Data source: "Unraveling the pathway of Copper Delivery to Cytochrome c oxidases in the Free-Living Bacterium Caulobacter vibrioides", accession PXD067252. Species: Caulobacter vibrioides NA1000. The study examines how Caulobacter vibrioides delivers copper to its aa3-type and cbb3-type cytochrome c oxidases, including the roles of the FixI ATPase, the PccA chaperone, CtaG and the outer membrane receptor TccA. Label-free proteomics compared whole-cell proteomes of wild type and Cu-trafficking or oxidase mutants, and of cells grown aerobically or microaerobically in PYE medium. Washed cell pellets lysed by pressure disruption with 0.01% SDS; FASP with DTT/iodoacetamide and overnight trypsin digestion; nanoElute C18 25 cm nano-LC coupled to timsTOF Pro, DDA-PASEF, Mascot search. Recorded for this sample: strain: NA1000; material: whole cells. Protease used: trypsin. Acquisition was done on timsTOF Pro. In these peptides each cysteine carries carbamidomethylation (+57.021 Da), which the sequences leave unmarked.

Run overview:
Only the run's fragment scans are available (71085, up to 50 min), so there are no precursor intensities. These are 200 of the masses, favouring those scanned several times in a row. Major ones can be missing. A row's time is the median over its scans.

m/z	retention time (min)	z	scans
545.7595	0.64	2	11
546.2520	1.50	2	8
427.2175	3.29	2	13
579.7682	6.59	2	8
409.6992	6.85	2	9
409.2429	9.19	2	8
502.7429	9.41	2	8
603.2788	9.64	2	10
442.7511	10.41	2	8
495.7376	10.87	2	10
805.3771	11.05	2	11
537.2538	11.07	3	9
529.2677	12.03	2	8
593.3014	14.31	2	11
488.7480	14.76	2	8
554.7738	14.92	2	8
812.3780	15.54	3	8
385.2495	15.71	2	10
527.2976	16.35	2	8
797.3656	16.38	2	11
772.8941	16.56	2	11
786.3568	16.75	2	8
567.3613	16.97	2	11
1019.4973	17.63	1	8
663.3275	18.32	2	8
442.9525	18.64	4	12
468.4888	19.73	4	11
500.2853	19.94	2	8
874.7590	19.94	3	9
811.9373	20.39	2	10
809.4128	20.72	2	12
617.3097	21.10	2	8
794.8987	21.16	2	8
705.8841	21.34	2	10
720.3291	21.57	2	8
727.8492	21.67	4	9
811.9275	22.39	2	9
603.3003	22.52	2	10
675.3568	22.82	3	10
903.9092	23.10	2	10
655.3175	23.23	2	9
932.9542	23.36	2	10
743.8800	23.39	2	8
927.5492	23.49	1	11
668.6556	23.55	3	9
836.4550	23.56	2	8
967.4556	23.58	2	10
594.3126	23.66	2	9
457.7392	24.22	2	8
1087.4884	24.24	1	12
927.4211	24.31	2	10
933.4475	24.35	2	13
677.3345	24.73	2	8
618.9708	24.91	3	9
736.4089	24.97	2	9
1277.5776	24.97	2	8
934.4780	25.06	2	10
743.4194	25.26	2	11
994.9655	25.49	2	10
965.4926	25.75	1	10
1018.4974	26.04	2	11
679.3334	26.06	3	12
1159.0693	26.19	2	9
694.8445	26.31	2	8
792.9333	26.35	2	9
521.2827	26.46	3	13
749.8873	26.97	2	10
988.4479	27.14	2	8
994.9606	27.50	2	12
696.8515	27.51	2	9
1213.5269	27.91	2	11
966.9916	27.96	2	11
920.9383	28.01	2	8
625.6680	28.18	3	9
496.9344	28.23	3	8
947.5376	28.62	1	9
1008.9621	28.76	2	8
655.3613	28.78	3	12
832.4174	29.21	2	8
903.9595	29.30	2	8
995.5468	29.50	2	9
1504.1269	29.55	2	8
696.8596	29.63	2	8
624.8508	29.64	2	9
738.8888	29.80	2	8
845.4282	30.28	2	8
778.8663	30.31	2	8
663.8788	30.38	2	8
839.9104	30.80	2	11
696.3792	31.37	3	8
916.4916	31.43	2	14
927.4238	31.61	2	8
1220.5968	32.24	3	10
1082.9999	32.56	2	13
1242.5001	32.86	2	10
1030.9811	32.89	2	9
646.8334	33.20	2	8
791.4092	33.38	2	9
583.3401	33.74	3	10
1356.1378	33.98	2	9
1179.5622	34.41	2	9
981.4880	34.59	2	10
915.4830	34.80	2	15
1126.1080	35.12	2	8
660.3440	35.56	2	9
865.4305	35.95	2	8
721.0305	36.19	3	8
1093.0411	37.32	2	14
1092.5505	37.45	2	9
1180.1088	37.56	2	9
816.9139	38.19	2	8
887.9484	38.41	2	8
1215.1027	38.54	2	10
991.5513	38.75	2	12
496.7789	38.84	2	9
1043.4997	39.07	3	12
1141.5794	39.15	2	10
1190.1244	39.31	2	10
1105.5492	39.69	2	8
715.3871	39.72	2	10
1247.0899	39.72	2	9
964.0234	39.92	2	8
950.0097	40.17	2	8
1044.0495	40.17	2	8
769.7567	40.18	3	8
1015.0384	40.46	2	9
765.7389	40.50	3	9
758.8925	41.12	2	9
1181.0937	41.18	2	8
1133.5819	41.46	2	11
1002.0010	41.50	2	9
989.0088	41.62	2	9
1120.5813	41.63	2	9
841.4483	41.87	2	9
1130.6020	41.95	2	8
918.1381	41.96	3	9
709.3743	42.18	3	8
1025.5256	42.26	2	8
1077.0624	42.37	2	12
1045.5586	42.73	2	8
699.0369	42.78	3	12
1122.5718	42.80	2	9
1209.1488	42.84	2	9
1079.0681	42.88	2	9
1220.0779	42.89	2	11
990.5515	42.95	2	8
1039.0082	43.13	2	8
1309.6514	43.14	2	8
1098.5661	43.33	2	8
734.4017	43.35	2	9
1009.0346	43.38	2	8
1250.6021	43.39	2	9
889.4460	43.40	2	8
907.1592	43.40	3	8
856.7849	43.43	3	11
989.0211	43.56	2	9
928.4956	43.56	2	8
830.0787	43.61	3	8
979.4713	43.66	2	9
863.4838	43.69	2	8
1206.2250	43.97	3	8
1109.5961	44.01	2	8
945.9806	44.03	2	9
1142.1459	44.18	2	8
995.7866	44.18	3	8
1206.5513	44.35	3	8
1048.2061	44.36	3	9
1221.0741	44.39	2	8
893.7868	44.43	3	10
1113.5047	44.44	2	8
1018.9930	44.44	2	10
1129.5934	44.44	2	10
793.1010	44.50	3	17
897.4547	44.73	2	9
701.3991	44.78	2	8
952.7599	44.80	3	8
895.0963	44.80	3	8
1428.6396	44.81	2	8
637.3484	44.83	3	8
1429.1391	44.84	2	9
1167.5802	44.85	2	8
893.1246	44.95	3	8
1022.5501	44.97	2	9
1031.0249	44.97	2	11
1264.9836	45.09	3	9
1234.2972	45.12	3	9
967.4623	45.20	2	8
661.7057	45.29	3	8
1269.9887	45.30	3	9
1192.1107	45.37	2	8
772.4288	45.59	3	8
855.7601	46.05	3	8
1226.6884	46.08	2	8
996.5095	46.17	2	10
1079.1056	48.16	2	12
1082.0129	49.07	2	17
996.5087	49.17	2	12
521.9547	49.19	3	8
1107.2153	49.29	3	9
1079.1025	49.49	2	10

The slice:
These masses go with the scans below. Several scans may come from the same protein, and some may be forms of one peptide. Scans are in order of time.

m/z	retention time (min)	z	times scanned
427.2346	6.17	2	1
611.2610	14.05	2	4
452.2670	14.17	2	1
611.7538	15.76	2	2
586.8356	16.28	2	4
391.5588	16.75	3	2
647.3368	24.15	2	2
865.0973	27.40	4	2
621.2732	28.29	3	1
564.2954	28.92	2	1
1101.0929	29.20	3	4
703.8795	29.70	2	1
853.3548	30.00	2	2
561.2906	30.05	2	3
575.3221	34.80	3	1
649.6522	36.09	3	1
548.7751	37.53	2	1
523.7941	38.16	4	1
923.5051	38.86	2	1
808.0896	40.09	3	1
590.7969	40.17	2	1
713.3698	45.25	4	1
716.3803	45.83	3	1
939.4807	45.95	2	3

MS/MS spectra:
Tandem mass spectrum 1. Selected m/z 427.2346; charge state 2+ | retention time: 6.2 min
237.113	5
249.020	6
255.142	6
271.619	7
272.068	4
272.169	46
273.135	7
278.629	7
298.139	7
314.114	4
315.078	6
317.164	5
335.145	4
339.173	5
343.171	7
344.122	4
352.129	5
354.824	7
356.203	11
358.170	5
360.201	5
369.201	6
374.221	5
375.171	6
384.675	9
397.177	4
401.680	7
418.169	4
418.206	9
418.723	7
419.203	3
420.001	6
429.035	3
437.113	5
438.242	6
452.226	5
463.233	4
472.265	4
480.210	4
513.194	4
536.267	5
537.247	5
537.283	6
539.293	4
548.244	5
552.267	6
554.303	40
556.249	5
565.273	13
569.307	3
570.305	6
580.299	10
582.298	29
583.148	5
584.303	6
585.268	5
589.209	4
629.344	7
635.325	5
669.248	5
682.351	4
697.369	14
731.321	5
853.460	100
Leading candidate: RQAPEPR, 90%
Source protein: Ribonuclease E (rne, A0A0H3CAR6)
Peak annotations:
255.14 → y_2-17
272.17 → y_2
298.14 → int(APE)
339.17 → b_3-17
356.20 → b_3
418.72 → precursor-17^2+
552.27 → y_5-17
554.30 → a_5
565.27 → b_5-17
569.31 → y_5
582.30 → b_5
697.37 → y_6
853.46 → precursor

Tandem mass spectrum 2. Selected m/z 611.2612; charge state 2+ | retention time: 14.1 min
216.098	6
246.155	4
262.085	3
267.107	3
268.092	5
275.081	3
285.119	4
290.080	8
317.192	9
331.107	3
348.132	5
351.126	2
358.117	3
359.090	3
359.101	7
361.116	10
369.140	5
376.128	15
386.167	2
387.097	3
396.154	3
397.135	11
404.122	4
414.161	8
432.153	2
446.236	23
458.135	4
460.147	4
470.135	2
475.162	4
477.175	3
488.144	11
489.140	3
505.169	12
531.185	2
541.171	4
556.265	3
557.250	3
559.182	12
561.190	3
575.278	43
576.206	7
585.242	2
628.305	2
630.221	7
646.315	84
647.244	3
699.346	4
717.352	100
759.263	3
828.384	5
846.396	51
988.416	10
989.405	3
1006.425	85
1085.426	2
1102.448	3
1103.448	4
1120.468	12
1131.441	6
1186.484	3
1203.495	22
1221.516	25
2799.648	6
Leading candidate: TNCEAAEEAAR, 99%
Source protein: Ribonuclease E (rne, A0A0H3CAR6)
Peak annotations:
216.10 → b_2
246.16 → y_2
262.09 → int(CE-28)
275.08 → int(NC)
290.08 → int(CE)
317.19 → y_3
348.13 → a_3
358.12 → b_3-18
359.10 → b_3-17
361.12 → int(CEA)
376.13 → b_3
404.12 → int(NCE)
432.15 → int(CEAA)
446.24 → y_4
475.16 → int(NCEA)
477.18 → a_4
488.14 → b_4-17
505.17 → b_4
559.18 → b_5-17
575.28 → y_5
576.21 → b_5
628.31 → y_6-18
630.22 → b_6-17
646.32 → y_6
647.24 → b_6
699.35 → y_7-18
717.35 → y_7
759.26 → b_7-17
828.38 → y_8-18
846.40 → y_8
988.42 → y_9-18
989.41 → y_9-17
1006.43 → y_9
1102.45 → y_10-18
1103.45 → y_10-17
1120.47 → y_10
1221.52 → precursor

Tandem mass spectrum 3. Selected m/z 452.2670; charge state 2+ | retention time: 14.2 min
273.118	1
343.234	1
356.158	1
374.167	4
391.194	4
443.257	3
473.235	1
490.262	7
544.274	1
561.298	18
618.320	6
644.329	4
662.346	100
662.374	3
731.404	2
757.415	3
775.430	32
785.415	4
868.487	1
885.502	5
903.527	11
Leading candidate: KITAVTDR, 99%
Source protein: Ribonuclease E (rne, A0A0H3CAR6)
Peak annotations:
273.12 → y_2-17
343.23 → b_3
374.17 → y_3-17
391.19 → y_3
443.26 → precursor-18^2+
473.24 → y_4-17
490.26 → y_4
544.27 → y_5-17
561.30 → y_5
644.33 → y_6-18
662.35 → y_6
757.42 → y_7-18
775.43 → y_7
903.53 → precursor

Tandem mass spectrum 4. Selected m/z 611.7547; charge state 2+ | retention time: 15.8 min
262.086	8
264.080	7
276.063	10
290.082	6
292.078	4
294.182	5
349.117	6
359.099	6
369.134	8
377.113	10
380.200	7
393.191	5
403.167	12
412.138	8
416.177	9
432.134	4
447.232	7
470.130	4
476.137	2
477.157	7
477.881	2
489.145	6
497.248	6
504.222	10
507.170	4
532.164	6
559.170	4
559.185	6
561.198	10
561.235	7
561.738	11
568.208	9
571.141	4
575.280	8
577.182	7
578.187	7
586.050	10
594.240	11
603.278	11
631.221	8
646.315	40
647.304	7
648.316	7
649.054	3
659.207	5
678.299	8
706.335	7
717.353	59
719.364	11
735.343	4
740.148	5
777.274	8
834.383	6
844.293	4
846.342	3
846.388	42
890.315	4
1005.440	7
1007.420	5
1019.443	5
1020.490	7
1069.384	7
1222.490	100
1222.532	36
Compared with scan 2, the neutral mass is about 0.99 Da heavier. The peaks in common include scan 2's y_5, y_6, y_7 and y_8. Moved by the same mass: that scan's b_3 to 377.11, b_5 to 577.18.
Leading candidate: TN(deam)CEAAEEAAR, 99%
Source protein: Ribonuclease E (rne, A0A0H3CAR6)
Peak annotations:
349.12 → a_3
359.10 → b_3-18
377.11 → b_3
559.19 → b_5-18
561.24 → y_10^2+
575.28 → y_5
577.18 → b_5
646.32 → y_6
717.35 → y_7
777.27 → b_7
846.39 → y_8

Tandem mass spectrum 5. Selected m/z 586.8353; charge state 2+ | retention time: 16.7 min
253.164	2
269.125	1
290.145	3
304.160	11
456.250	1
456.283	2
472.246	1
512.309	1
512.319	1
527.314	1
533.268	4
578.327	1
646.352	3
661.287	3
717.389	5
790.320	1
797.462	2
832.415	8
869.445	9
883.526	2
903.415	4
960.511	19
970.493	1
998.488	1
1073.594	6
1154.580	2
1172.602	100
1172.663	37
Leading candidate: VLKDALKDDR, 99%
Source protein: Ribonuclease E (rne, A0A0H3CAR6)
Peak annotations:
290.15 → y_2
456.28 → b_4
472.25 → y_8-17^2+
527.31 → b_5
533.27 → y_4
578.33 → precursor-17^2+
646.35 → y_5
717.39 → y_6
832.42 → y_7
883.53 → b_8
960.51 → y_8
1073.59 → y_9
1172.66 → precursor
Likely interfering peptide: IRIEGNADER [z=2] - y_2 304.16, b_4 512.32, y_6 661.29, b_8 869.45, y_8 903.42, b_9 998.49

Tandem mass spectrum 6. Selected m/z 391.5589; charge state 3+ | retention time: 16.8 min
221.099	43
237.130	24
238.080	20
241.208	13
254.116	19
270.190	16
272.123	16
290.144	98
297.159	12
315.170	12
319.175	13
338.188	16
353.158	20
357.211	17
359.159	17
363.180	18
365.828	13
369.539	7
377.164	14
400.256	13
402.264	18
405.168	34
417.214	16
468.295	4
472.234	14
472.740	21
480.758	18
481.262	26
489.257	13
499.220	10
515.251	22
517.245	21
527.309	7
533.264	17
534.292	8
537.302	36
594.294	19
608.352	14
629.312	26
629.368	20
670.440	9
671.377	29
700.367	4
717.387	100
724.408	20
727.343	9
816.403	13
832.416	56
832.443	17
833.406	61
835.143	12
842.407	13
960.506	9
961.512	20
Same neutral mass as scan 5, at another charge and at about the same time. Shared peaks include that scan's b_5, y_2, y_4, y_6, y_7 and y_8.
Leading candidate: VLKDALKDDR, 99%
Source protein: Ribonuclease E (rne, A0A0H3CAR6)
Peak annotations:
290.14 → y_2
315.17 → y_5-17^2+
357.21 → int(LKD)
405.17 → y_3
480.76 → y_8^2+
515.25 → y_4-18
527.31 → b_5
533.26 → y_4
537.30 → y_9^2+
629.31 → y_5-17
700.37 → y_6-17
717.39 → y_6
832.42 → y_7
960.51 → y_8

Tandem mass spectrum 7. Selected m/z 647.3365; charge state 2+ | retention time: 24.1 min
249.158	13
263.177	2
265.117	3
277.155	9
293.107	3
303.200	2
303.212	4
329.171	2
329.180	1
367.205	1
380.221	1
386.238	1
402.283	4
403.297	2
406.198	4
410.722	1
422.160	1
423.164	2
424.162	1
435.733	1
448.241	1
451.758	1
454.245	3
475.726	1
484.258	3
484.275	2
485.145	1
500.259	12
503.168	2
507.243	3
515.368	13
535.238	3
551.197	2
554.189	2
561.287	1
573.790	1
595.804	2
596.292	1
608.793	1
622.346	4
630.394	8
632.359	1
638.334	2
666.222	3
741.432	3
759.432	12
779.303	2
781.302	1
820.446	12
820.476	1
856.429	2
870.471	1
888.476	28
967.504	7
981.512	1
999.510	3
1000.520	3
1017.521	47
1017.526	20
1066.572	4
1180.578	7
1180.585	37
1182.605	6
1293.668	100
Leading candidate: IYEEEDLVKR, 99%
Source protein: Ribonuclease E (rne, A0A0H3CAR6)
Peak annotations:
249.16 → a_2
277.16 → b_2
303.21 → y_2
380.22 → y_6^2+
402.28 → y_3
406.20 → b_3
435.73 → y_7-18^2+
500.26 → y_8-18^2+
507.24 → a_4
515.37 → y_4
535.24 → b_4
551.20 → int(YEEE)
630.39 → y_5
638.33 → precursor-18^2+
741.43 → y_6-18
759.43 → y_6
779.30 → b_6
870.47 → y_7-18
888.48 → y_7
999.51 → y_8-18
1000.52 → y_8-18 M+1
1017.52 → y_8
1180.59 → y_9
1293.67 → precursor

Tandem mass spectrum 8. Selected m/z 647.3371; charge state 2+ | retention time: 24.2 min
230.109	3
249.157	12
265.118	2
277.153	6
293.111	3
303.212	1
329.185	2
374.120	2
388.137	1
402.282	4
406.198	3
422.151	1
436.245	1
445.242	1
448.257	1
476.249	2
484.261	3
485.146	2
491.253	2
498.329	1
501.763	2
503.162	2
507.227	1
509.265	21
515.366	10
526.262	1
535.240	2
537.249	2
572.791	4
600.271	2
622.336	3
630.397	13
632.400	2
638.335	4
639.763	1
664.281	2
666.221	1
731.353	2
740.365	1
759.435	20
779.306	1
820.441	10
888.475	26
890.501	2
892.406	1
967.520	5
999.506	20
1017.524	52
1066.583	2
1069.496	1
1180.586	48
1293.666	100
Same precursor as scan 7 and at about the same time. Shared peaks include that scan's y_2, y_3, y_4, y_5, y_6, y_7, y_8 and y_9.
Leading candidate: IYEEEDLVKR, 99%
Source protein: Ribonuclease E (rne, A0A0H3CAR6)
Peak annotations:
249.16 → a_2
265.12 → int(YE-28)
277.15 → b_2
293.11 → int(YE)
303.21 → y_2
374.12 → int(EED)
388.14 → int(EEE)
402.28 → y_3
406.20 → b_3
503.16 → int(EEED)
509.27 → y_8^2+
515.37 → y_4
535.24 → b_4
630.40 → y_5
638.34 → precursor-18^2+
664.28 → b_5
759.44 → y_6
779.31 → b_6
888.48 → y_7
892.41 → b_7
999.51 → y_8-18
1017.52 → y_8
1180.59 → y_9
1293.67 → precursor

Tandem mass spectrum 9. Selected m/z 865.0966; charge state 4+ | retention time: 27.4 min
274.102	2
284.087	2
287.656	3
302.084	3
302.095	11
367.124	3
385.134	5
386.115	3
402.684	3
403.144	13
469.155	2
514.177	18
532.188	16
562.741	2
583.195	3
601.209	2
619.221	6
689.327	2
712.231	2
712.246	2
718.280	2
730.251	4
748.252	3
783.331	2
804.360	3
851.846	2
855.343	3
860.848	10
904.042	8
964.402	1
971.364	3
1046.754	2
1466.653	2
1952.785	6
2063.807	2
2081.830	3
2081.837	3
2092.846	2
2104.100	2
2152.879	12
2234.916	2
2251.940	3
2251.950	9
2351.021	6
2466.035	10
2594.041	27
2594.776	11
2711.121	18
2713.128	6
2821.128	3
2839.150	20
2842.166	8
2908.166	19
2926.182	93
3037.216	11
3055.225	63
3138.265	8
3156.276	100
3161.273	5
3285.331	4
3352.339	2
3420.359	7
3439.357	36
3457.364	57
Leading candidate: DGETESEDEDVVAEGADEDRGEFGDDDEGGRR, 99%
Source protein: Ribonuclease E (rne, A0A0H3CAR6)
Peak annotations:
274.10 → a_3
284.09 → b_3-18
287.66 → y_5^2+
302.10 → b_3
385.13 → b_4-18
402.68 → y_7^2+
403.14 → b_4
514.18 → b_5-18
532.19 → b_5
601.21 → b_6-18
619.22 → b_6
689.33 → y_6
730.25 → b_7-18
804.36 → y_7
860.85 → precursor-17^4+
904.04 → y_25^3+
1952.79 → y_18
2081.84 → y_19
2152.88 → y_20
2234.92 → y_21-17
2251.94 → y_21
2351.02 → y_22
2466.04 → y_23
2821.13 → y_26-18
2839.15 → y_26
2908.17 → y_27-18
2926.18 → y_27
3037.22 → y_28-18
3055.23 → y_28
3138.27 → y_29-18
3156.28 → y_29
3285.33 → y_30
3457.36 → precursor

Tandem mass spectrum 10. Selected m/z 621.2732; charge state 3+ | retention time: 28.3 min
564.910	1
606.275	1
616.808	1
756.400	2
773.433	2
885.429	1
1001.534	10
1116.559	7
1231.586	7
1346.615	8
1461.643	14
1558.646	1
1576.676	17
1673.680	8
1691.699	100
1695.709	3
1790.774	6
Leading candidate: AVDDDDDDVEEELARR, 99%
Source protein: Ribonuclease E (rne, A0A0H3CAR6)
Peak annotations:
756.40 → y_6-17
773.43 → y_6
885.43 → y_7-17
1001.53 → y_8
1116.56 → y_9
1231.59 → y_10
1346.62 → y_11
1461.64 → y_12
1558.65 → y_13-18
1576.68 → y_13
1673.68 → y_14-18
1691.70 → y_14
1790.77 → y_15

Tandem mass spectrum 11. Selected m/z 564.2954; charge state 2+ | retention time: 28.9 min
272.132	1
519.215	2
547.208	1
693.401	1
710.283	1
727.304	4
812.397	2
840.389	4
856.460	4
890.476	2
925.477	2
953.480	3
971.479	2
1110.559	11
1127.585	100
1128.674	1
Leading candidate: RDYEYLLR, 99%
Source protein: Ribonuclease E (rne, A0A0H3CAR6)
Peak annotations:
272.13 → b_2
547.21 → b_4-17
693.40 → y_5
710.28 → b_5-17
727.30 → b_5
812.40 → a_6
840.39 → b_6
856.46 → y_6
925.48 → a_7
953.48 → b_7
971.48 → y_7
1127.59 → precursor

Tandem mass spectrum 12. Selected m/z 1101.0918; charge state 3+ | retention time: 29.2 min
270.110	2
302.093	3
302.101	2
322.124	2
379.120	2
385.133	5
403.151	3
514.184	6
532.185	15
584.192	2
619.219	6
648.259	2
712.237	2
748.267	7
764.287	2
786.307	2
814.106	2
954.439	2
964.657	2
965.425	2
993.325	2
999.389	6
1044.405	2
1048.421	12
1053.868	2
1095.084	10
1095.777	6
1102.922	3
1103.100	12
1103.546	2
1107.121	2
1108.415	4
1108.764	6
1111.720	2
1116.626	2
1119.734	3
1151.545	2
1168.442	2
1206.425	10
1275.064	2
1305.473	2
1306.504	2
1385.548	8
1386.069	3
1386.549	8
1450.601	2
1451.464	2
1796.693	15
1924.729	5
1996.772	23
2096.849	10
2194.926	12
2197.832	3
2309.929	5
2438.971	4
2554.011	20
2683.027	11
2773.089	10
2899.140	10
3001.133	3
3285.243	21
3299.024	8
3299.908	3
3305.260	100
Compared with scan 9, the neutral mass is about 156.10 Da lighter. The peaks in common include scan 9's b_3, b_4, b_5 and b_6. Shifted by that mass: scan 9's y_7 to 648.26 (y_6 here), y_18 to 1796.69 (y_17 here), y_20 to 1996.77 (y_19 here), y_22 to 2194.93 (y_21 here), y_23 to 2309.93 (y_22 here).
Leading candidate: DGETESEDEDVVAEGADEDRGEFGDDDEGGR, 90%
Source protein: Ribonuclease E (rne, A0A0H3CAR6)
Peak annotations:
302.10 → b_3
385.13 → b_4-18
403.15 → b_4
514.18 → b_5-18
532.19 → b_5
619.22 → b_6
648.26 → y_6
748.27 → b_7
1048.42 → y_20^2+
1095.08 → precursor-18^3+
1206.43 → b_11
1305.47 → b_12
1385.55 → y_26^2+
1796.69 → y_17
1996.77 → y_19
2194.93 → y_21
2309.93 → y_22
2438.97 → y_23
2554.01 → y_24
2683.03 → y_25
2899.14 → y_27

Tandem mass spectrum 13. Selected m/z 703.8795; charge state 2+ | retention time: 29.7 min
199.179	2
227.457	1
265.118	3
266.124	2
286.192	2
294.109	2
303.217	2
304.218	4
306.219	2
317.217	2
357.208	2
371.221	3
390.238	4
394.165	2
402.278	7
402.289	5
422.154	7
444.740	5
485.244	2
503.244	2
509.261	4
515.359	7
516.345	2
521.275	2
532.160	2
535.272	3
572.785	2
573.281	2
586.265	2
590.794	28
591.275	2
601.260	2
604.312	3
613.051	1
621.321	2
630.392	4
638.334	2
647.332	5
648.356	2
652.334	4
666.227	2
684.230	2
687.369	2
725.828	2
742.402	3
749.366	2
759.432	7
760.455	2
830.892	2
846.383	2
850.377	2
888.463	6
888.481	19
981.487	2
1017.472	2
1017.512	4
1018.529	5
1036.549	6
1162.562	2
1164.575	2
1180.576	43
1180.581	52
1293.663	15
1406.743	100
Against scan 8, the neutral mass is about 113.08 Da heavier. Recurring here: that scan's y_3, y_4, y_5, y_6, y_7, y_8, y_8^2+ and y_9. Moved by the same mass: that scan's b_2 to 390.24 (b_3 here).
Leading candidate: LIYEEEDLVKR, 99%
Source protein: Ribonuclease E (rne, A0A0H3CAR6)
Peak annotations:
199.18 → a_2
286.19 → y_2-17
303.22 → y_2
371.22 → y_6-18^2+
390.24 → b_3
402.28 → y_3
422.15 → int(YEE)
444.74 → y_7^2+
509.26 → y_8^2+
515.36 → y_4
590.79 → y_9^2+
630.39 → y_5
638.33 → y_10-18^2+
647.33 → y_10^2+
742.40 → y_6-17
759.43 → y_6
888.48 → y_7
1017.51 → y_8
1162.56 → y_9-18
1180.58 → y_9
1293.66 → y_10
1406.74 → precursor

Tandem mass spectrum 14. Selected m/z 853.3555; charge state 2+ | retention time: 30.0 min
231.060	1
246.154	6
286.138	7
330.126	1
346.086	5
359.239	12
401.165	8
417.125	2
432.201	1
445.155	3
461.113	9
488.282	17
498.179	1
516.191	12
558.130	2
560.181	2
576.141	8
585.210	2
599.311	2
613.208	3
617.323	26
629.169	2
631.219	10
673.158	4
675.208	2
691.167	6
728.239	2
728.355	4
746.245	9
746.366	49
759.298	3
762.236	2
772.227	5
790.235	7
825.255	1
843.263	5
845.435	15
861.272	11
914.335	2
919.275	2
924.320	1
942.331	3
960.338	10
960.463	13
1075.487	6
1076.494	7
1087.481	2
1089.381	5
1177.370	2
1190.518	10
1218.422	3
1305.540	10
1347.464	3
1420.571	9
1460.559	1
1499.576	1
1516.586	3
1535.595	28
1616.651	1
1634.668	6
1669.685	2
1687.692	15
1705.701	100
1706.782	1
Relative to scan 10, this peptide measures about 156.10 Da lighter. Shifted by that mass: that scan's y_6 to 617.32 (y_5 here), y_8 to 845.44 (y_7 here), y_9 to 960.46 (y_8 here), y_10 to 1075.49 (y_9 here), y_11 to 1190.52 (y_10 here).
Leading candidate: AVDDDDDDVEEELAR, 99%
Source protein: Ribonuclease E (rne, A0A0H3CAR6)
Peak annotations:
231.06 → int(DD)
246.15 → y_2
286.14 → b_3
330.13 → int(VDD)
346.09 → int(DDD)
359.24 → y_3
401.17 → b_4
445.16 → int(VDDD)
461.11 → int(DDDD)
488.28 → y_4
498.18 → b_5-18
516.19 → b_5
599.31 → y_5-18
613.21 → b_6-18
617.32 → y_5
631.22 → b_6
728.24 → b_7-18
728.36 → y_6-18
746.25 → b_7
746.37 → y_6
759.30 → y_13-18^2+
843.26 → b_8-18
845.44 → y_7
861.27 → b_8
942.33 → b_9-18
960.34 → b_9
960.46 → y_8
1075.49 → y_9
1076.49 → y_9 M+1
1089.38 → b_10
1190.52 → y_10
1218.42 → b_11
1305.54 → y_11
1347.46 → b_12
1420.57 → y_12
1460.56 → b_13
1535.60 → y_13
1616.65 → y_14-18
1634.67 → y_14
1705.70 → precursor

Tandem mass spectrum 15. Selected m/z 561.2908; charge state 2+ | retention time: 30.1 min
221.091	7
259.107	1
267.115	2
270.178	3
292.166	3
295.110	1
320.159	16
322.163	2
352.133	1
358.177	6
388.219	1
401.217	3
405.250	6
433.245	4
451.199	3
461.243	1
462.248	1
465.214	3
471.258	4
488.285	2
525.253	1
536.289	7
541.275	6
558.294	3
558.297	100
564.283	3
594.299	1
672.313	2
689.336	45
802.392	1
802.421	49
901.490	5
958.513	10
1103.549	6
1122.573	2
Leading candidate: YGVLMPNTAR, 99%
Source protein: Ribonuclease E (rne, A0A0H3CAR6)
Peak annotations:
221.09 → b_2
270.18 → int(GVL)
292.17 → a_3
320.16 → b_3
401.22 → int(GVLM)
405.25 → a_4
433.25 → b_4
461.24 → y_4
536.29 → a_5
541.28 → y_5-17
558.30 → y_5
564.28 → b_5
672.31 → y_6-17
689.34 → y_6
802.42 → y_7
901.49 → y_8
958.51 → y_9

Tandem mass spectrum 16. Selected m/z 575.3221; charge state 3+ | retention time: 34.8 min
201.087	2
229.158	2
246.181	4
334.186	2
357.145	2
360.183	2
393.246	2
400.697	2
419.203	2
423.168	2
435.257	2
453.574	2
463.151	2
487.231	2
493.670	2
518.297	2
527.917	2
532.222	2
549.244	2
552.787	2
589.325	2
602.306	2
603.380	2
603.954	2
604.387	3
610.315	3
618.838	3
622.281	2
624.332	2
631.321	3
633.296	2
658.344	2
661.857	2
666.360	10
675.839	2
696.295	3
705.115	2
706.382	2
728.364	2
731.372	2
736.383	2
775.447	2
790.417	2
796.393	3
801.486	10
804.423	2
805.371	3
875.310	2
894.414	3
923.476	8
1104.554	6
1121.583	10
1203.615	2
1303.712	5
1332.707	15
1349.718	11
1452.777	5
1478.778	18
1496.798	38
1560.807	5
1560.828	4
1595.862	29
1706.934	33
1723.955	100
Leading candidate: KVFNYRDPTPLFVK, 99%
Source protein: Ribonuclease E (rne, A0A0H3CAR6)
Peak annotations:
229.16 → y_2-17
246.18 → y_2
393.25 → y_3
549.24 → int(NYRD)
603.38 → y_5
666.36 → b_11^2+
731.37 → b_12-17^2+
801.49 → y_7
923.48 → b_7
1104.55 → b_9-17
1121.58 → b_9
1332.71 → y_11-17
1349.72 → y_11
1478.78 → b_12
1496.80 → y_12
1560.83 → b_13-17
1595.86 → y_13
1723.96 → precursor

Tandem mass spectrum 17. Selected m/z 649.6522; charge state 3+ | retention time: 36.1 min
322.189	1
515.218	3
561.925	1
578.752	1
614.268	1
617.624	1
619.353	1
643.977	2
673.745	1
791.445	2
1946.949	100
Leading candidate: GGREDGDRPTDAFVWIR, 60%
Source protein: Ribonuclease E (rne, A0A0H3CAR6), if the peptide is right
Peak annotations:
515.22 → b_5
578.75 → b_11^2+
614.27 → b_12^2+
643.98 → precursor-17^3+
791.45 → y_6
1946.95 → precursor

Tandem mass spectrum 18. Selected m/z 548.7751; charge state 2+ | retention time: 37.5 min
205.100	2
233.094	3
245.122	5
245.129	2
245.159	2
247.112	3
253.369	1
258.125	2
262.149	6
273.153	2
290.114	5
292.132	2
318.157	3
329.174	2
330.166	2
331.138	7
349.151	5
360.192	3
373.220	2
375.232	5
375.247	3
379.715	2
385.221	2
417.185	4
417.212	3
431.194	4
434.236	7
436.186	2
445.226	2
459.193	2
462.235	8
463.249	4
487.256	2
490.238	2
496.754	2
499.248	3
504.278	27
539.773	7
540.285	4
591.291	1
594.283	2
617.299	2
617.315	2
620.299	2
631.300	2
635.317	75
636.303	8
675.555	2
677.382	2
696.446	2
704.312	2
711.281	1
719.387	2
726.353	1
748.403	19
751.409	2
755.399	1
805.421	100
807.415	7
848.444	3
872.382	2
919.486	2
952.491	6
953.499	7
Leading candidate: SGFGLMEISR, 99%
Source protein: Ribonuclease E (rne, A0A0H3CAR6)
Peak annotations:
245.12 → y_2-17
262.15 → y_2
292.13 → b_3
330.17 → int(EIS)
331.14 → b_4-18
349.15 → b_4
375.23 → y_3
431.19 → int(GLME)
434.24 → a_5
462.24 → b_5
487.26 → y_4-17
496.75 → y_9-17^2+
504.28 → y_4
539.77 → precursor-18^2+
635.32 → y_5
704.31 → b_7-18
748.40 → y_6
805.42 → y_7
952.49 → y_8
953.50 → y_8 M+1

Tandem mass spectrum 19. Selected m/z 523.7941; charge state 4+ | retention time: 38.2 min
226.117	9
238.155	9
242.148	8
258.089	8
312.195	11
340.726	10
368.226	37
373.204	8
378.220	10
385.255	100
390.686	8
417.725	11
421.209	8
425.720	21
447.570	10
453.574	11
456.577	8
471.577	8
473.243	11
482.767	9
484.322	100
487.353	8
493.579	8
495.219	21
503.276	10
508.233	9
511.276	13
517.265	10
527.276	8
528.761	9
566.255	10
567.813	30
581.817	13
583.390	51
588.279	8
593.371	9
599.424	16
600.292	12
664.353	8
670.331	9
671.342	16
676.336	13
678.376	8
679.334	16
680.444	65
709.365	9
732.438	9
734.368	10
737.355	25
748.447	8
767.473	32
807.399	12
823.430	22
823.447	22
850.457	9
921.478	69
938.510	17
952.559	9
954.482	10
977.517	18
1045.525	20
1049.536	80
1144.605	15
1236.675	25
Leading candidate: NKIEDHLAQIYSPVVPLR, 99%
Source protein: Ribonuclease E (rne, A0A0H3CAR6)
Peak annotations:
226.12 → b_2-17
242.15 → int(QI)
340.73 → y_6^2+
368.23 → y_3-17
385.26 → y_3
425.72 → b_7^2+
471.58 → b_12^3+
484.32 → y_4
495.22 → int(IEDH)
581.82 → b_10^2+
583.39 → y_5
600.29 → b_5
680.44 → y_6
709.37 → a_6
737.36 → b_6
767.47 → y_7
921.48 → b_8
1049.54 → b_9
1144.61 → b_10-18

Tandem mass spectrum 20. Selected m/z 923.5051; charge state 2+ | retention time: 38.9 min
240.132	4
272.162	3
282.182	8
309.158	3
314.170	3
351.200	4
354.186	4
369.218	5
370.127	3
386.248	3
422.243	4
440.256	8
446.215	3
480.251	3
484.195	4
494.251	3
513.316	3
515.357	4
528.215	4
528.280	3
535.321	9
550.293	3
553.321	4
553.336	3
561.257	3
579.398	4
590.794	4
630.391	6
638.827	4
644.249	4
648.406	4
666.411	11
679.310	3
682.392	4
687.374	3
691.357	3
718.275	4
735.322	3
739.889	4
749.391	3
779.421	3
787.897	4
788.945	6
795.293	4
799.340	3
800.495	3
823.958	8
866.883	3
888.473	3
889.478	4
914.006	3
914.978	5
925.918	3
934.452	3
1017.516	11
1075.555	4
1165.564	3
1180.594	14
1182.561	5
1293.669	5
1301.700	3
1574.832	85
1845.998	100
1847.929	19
Compared with scan 13, the neutral mass is about 439.25 Da heavier. Recurring here: that scan's y_4, y_5, y_7, y_8, y_9, y_9^2+ and y_10.
Leading candidate: SIAPALIYEEEDLVKR, 99%
Source protein: Ribonuclease E (rne, A0A0H3CAR6)
Peak annotations:
240.13 → int(APA)
272.16 → b_3
282.18 → int(IAP)
351.20 → b_4-18
369.22 → b_4
422.24 → b_5-18
440.26 → b_5
515.36 → y_4
535.32 → b_6-18
553.34 → b_6
590.79 → y_9^2+
630.39 → y_5
638.83 → y_10-17^2+
648.41 → b_7-18
666.41 → b_7
687.37 → int(PALIYE)
779.42 → y_13-17^2+
888.47 → y_7
914.98 → precursor-17^2+
1017.52 → y_8
1180.59 → y_9
1293.67 → y_10
1574.83 → y_13
1846.00 → precursor

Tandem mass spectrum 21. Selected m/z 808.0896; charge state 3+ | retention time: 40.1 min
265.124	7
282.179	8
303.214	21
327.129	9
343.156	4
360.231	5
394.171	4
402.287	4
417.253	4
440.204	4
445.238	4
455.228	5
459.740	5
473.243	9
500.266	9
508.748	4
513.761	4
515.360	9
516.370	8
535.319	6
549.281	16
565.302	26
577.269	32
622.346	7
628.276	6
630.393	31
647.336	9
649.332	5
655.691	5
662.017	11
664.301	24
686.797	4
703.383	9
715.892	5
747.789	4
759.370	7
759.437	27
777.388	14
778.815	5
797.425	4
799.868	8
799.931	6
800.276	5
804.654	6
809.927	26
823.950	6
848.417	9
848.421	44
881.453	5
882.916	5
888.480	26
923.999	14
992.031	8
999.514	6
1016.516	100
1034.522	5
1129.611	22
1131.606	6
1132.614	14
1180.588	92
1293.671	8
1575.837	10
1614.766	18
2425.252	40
Against scan 20, this peptide measures about 576.25 Da heavier. The peaks in common include that scan's y_4, y_5, y_7, y_9 and y_10. Shifted by that mass: scan 20's b_3 to 848.42 (b_8 here), b_5 to 1016.52 (b_10 here), b_6 to 1129.61 (b_11 here).
Leading candidate: (pyro)-ENTLHSIAPALIYEEEDLVKR, 65%
Source protein: Ribonuclease E (rne, A0A0H3CAR6), if the peptide is right
Peak annotations:
282.18 → int(IAP)
303.21 → y_2
327.13 → b_3
402.29 → y_3
473.24 → b_9^2+
500.27 → y_8-18^2+
515.36 → y_4
549.28 → a_5
565.30 → b_11^2+
577.27 → b_5
630.39 → y_5
647.34 → y_10^2+
664.30 → b_6
703.38 → b_13^2+
759.37 → b_7-18
759.44 → y_6
777.39 → b_7
848.42 → b_8
888.48 → y_7
992.03 → y_17^2+
999.51 → y_8-18
1016.52 → b_10
1129.61 → b_11
1180.59 → y_9
1293.67 → y_10

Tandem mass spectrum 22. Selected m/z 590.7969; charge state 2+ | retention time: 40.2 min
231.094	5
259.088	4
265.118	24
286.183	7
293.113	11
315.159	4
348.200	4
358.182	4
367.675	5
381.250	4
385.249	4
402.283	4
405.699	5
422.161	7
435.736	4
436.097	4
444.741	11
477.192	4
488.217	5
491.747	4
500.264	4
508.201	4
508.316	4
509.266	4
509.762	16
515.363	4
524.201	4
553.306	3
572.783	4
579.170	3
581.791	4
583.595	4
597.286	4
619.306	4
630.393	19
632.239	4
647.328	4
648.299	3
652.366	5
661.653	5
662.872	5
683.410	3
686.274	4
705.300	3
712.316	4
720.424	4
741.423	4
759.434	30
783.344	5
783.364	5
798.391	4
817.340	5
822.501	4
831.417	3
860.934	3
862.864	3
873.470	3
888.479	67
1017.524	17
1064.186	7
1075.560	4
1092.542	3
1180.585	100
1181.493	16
Against scan 7, this peptide measures about 113.08 Da lighter. The peaks in common include scan 7's y_3, y_4, y_5, y_6, y_7 and y_8. Moved by the same mass: scan 7's b_3 to 293.11 (b_2 here), b_4 to 422.16 (b_3 here).
Leading candidate: YEEEDLVKR, 99%
Source protein: Ribonuclease E (rne, A0A0H3CAR6)
Peak annotations:
265.12 → a_2
286.18 → y_2-17
293.11 → b_2
385.25 → y_3-17
402.28 → y_3
422.16 → b_3
435.74 → y_7-18^2+
444.74 → y_7^2+
500.26 → y_8-18^2+
509.27 → y_8^2+
515.36 → y_4
581.79 → precursor-18^2+
630.39 → y_5
741.42 → y_6-18
759.43 → y_6
888.48 → y_7
1017.52 → y_8
1180.59 → precursor

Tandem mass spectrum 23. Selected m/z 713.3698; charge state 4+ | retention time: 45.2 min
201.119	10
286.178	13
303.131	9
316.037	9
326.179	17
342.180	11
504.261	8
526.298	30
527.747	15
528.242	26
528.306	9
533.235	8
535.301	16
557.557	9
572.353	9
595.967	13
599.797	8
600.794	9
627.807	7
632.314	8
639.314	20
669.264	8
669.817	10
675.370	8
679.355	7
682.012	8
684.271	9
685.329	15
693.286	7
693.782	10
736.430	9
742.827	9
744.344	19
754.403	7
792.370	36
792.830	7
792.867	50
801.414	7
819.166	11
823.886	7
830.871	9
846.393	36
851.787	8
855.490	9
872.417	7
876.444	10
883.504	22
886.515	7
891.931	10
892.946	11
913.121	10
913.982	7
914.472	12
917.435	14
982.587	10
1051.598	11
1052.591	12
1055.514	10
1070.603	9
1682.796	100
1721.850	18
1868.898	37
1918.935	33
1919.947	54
Leading candidate: LLTTHGLFVSVVVDDSLHAGDQEIER, 99%
Source protein: Ribonuclease E (rne, A0A0H3CAR6)
Peak annotations:
286.18 → int(VSV)
526.30 → b_10-18^2+
527.75 → y_9^2+
535.30 → b_10^2+
627.81 → y_11^2+
685.33 → y_12^2+
736.43 → b_7
742.83 → y_13^2+
792.37 → y_14^2+
792.87 → y_14^2+ M+1
846.39 → y_7
883.50 → b_8
913.12 → y_25^3+
917.44 → y_8
982.59 → b_9
1051.60 → b_10-18
1682.80 → y_15
1868.90 → y_17

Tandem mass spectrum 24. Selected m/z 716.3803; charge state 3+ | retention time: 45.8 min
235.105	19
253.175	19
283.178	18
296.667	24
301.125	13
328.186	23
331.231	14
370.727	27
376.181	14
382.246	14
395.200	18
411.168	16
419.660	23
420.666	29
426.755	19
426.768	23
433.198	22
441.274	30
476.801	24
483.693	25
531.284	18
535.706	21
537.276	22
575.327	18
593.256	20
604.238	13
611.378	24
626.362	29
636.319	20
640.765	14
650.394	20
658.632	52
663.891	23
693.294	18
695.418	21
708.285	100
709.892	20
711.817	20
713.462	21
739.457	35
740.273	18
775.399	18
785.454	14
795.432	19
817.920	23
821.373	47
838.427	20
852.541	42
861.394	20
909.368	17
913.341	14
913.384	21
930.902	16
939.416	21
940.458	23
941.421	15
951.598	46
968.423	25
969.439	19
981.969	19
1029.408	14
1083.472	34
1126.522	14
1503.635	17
Leading candidate: LRDLAGLIVIDFIDMDEAK, 90%
Source protein: Ribonuclease E (rne, A0A0H3CAR6)
Peak annotations:
328.19 → int(VID)
426.77 → b_8^2+
593.26 → y_5
626.36 → b_6
663.89 → b_12^2+
708.29 → y_6
739.46 → b_7
821.37 → y_7
852.54 → b_8
951.60 → b_9
968.42 → y_8
1083.47 → y_9

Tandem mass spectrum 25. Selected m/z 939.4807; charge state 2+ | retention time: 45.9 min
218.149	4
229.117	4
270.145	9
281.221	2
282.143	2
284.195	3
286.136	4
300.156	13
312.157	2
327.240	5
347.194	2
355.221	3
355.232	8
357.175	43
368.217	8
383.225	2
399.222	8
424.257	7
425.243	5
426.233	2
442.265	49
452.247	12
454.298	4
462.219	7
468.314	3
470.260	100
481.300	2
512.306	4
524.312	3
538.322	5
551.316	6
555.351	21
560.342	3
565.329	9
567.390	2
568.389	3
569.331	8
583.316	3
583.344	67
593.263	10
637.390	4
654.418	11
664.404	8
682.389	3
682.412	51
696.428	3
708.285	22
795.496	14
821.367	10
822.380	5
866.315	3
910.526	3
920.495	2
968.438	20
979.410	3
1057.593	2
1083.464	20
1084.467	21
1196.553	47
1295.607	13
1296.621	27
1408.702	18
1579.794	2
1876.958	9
Compared with scan 24, the neutral mass is about 269.17 Da lighter. The peaks in common include that scan's y_5, y_6, y_7, y_8 and y_9. Shifted by that mass: that scan's b_9 to 682.41 (b_7 here).
Leading candidate: DLAGLIVIDFIDMDEAK, 99%
Source protein: Ribonuclease E (rne, A0A0H3CAR6)
Peak annotations:
218.15 → y_2
229.12 → b_2
282.14 → b_3-18
284.20 → int(GLI)
300.16 → b_3
347.19 → y_3
355.23 → int(LAGL)
357.18 → b_4
442.27 → a_5
452.25 → b_5-18
462.22 → y_4
470.26 → b_5
555.35 → a_6
565.33 → b_6-18
583.34 → b_6
593.26 → y_5
654.42 → a_7
664.40 → b_7-18
682.41 → b_7
708.29 → y_6
795.50 → b_8
821.37 → y_7
910.53 → b_9
968.44 → y_8
1057.59 → b_10
1083.46 → y_9
1084.47 → y_9 M+1
1196.55 → y_10
1295.61 → y_11
1408.70 → y_12

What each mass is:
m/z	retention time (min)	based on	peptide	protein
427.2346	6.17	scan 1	RQAPEPR	rne
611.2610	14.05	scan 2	TNCEAAEEAAR	rne
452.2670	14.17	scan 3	KITAVTDR	rne
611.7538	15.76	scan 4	TN(deam)CEAAEEAAR	rne
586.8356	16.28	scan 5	VLKDALKDDR	rne
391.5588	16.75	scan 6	VLKDALKDDR	rne
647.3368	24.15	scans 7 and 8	IYEEEDLVKR	rne
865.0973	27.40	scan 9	DGETESEDEDVVAEGADEDRGEFGDDDEGGRR	rne
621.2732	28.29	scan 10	AVDDDDDDVEEELARR	rne
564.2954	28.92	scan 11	RDYEYLLR	rne
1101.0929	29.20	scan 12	DGETESEDEDVVAEGADEDRGEFGDDDEGGR	rne
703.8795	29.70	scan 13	LIYEEEDLVKR	rne
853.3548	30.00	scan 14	AVDDDDDDVEEELAR	rne
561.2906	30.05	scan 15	YGVLMPNTAR	rne
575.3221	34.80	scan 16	KVFNYRDPTPLFVK	rne
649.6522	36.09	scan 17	GGREDGDRPTDAFVWIR (uncertain)	rne, if the peptide is right
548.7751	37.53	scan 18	SGFGLMEISR	rne
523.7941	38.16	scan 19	NKIEDHLAQIYSPVVPLR	rne
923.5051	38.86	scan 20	SIAPALIYEEEDLVKR	rne
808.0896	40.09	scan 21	(pyro)-ENTLHSIAPALIYEEEDLVKR (uncertain)	rne, if the peptide is right
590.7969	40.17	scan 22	YEEEDLVKR	rne
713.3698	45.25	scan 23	LLTTHGLFVSVVVDDSLHAGDQEIER	rne
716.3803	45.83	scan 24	LRDLAGLIVIDFIDMDEAK	rne
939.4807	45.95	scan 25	DLAGLIVIDFIDMDEAK	rne

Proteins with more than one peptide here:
- Scans 1, 2, 3, 4, 5, 6, 7, 8, 9, 10, 11, 12, 13, 14, 15, 16, 18, 19, 20, 22, 23, 24 and 25: 20 peptides of Ribonuclease E (rne, A0A0H3CAR6). These scans cover residues 122-137, 183-192, 199-206, 240-247, 259-274, 312-343, 379-389, 393-411, 419-428, 437-446, 518-543, 630-661 and 715-721 of its 898 residues. Scans 17 and 21 may belong here too.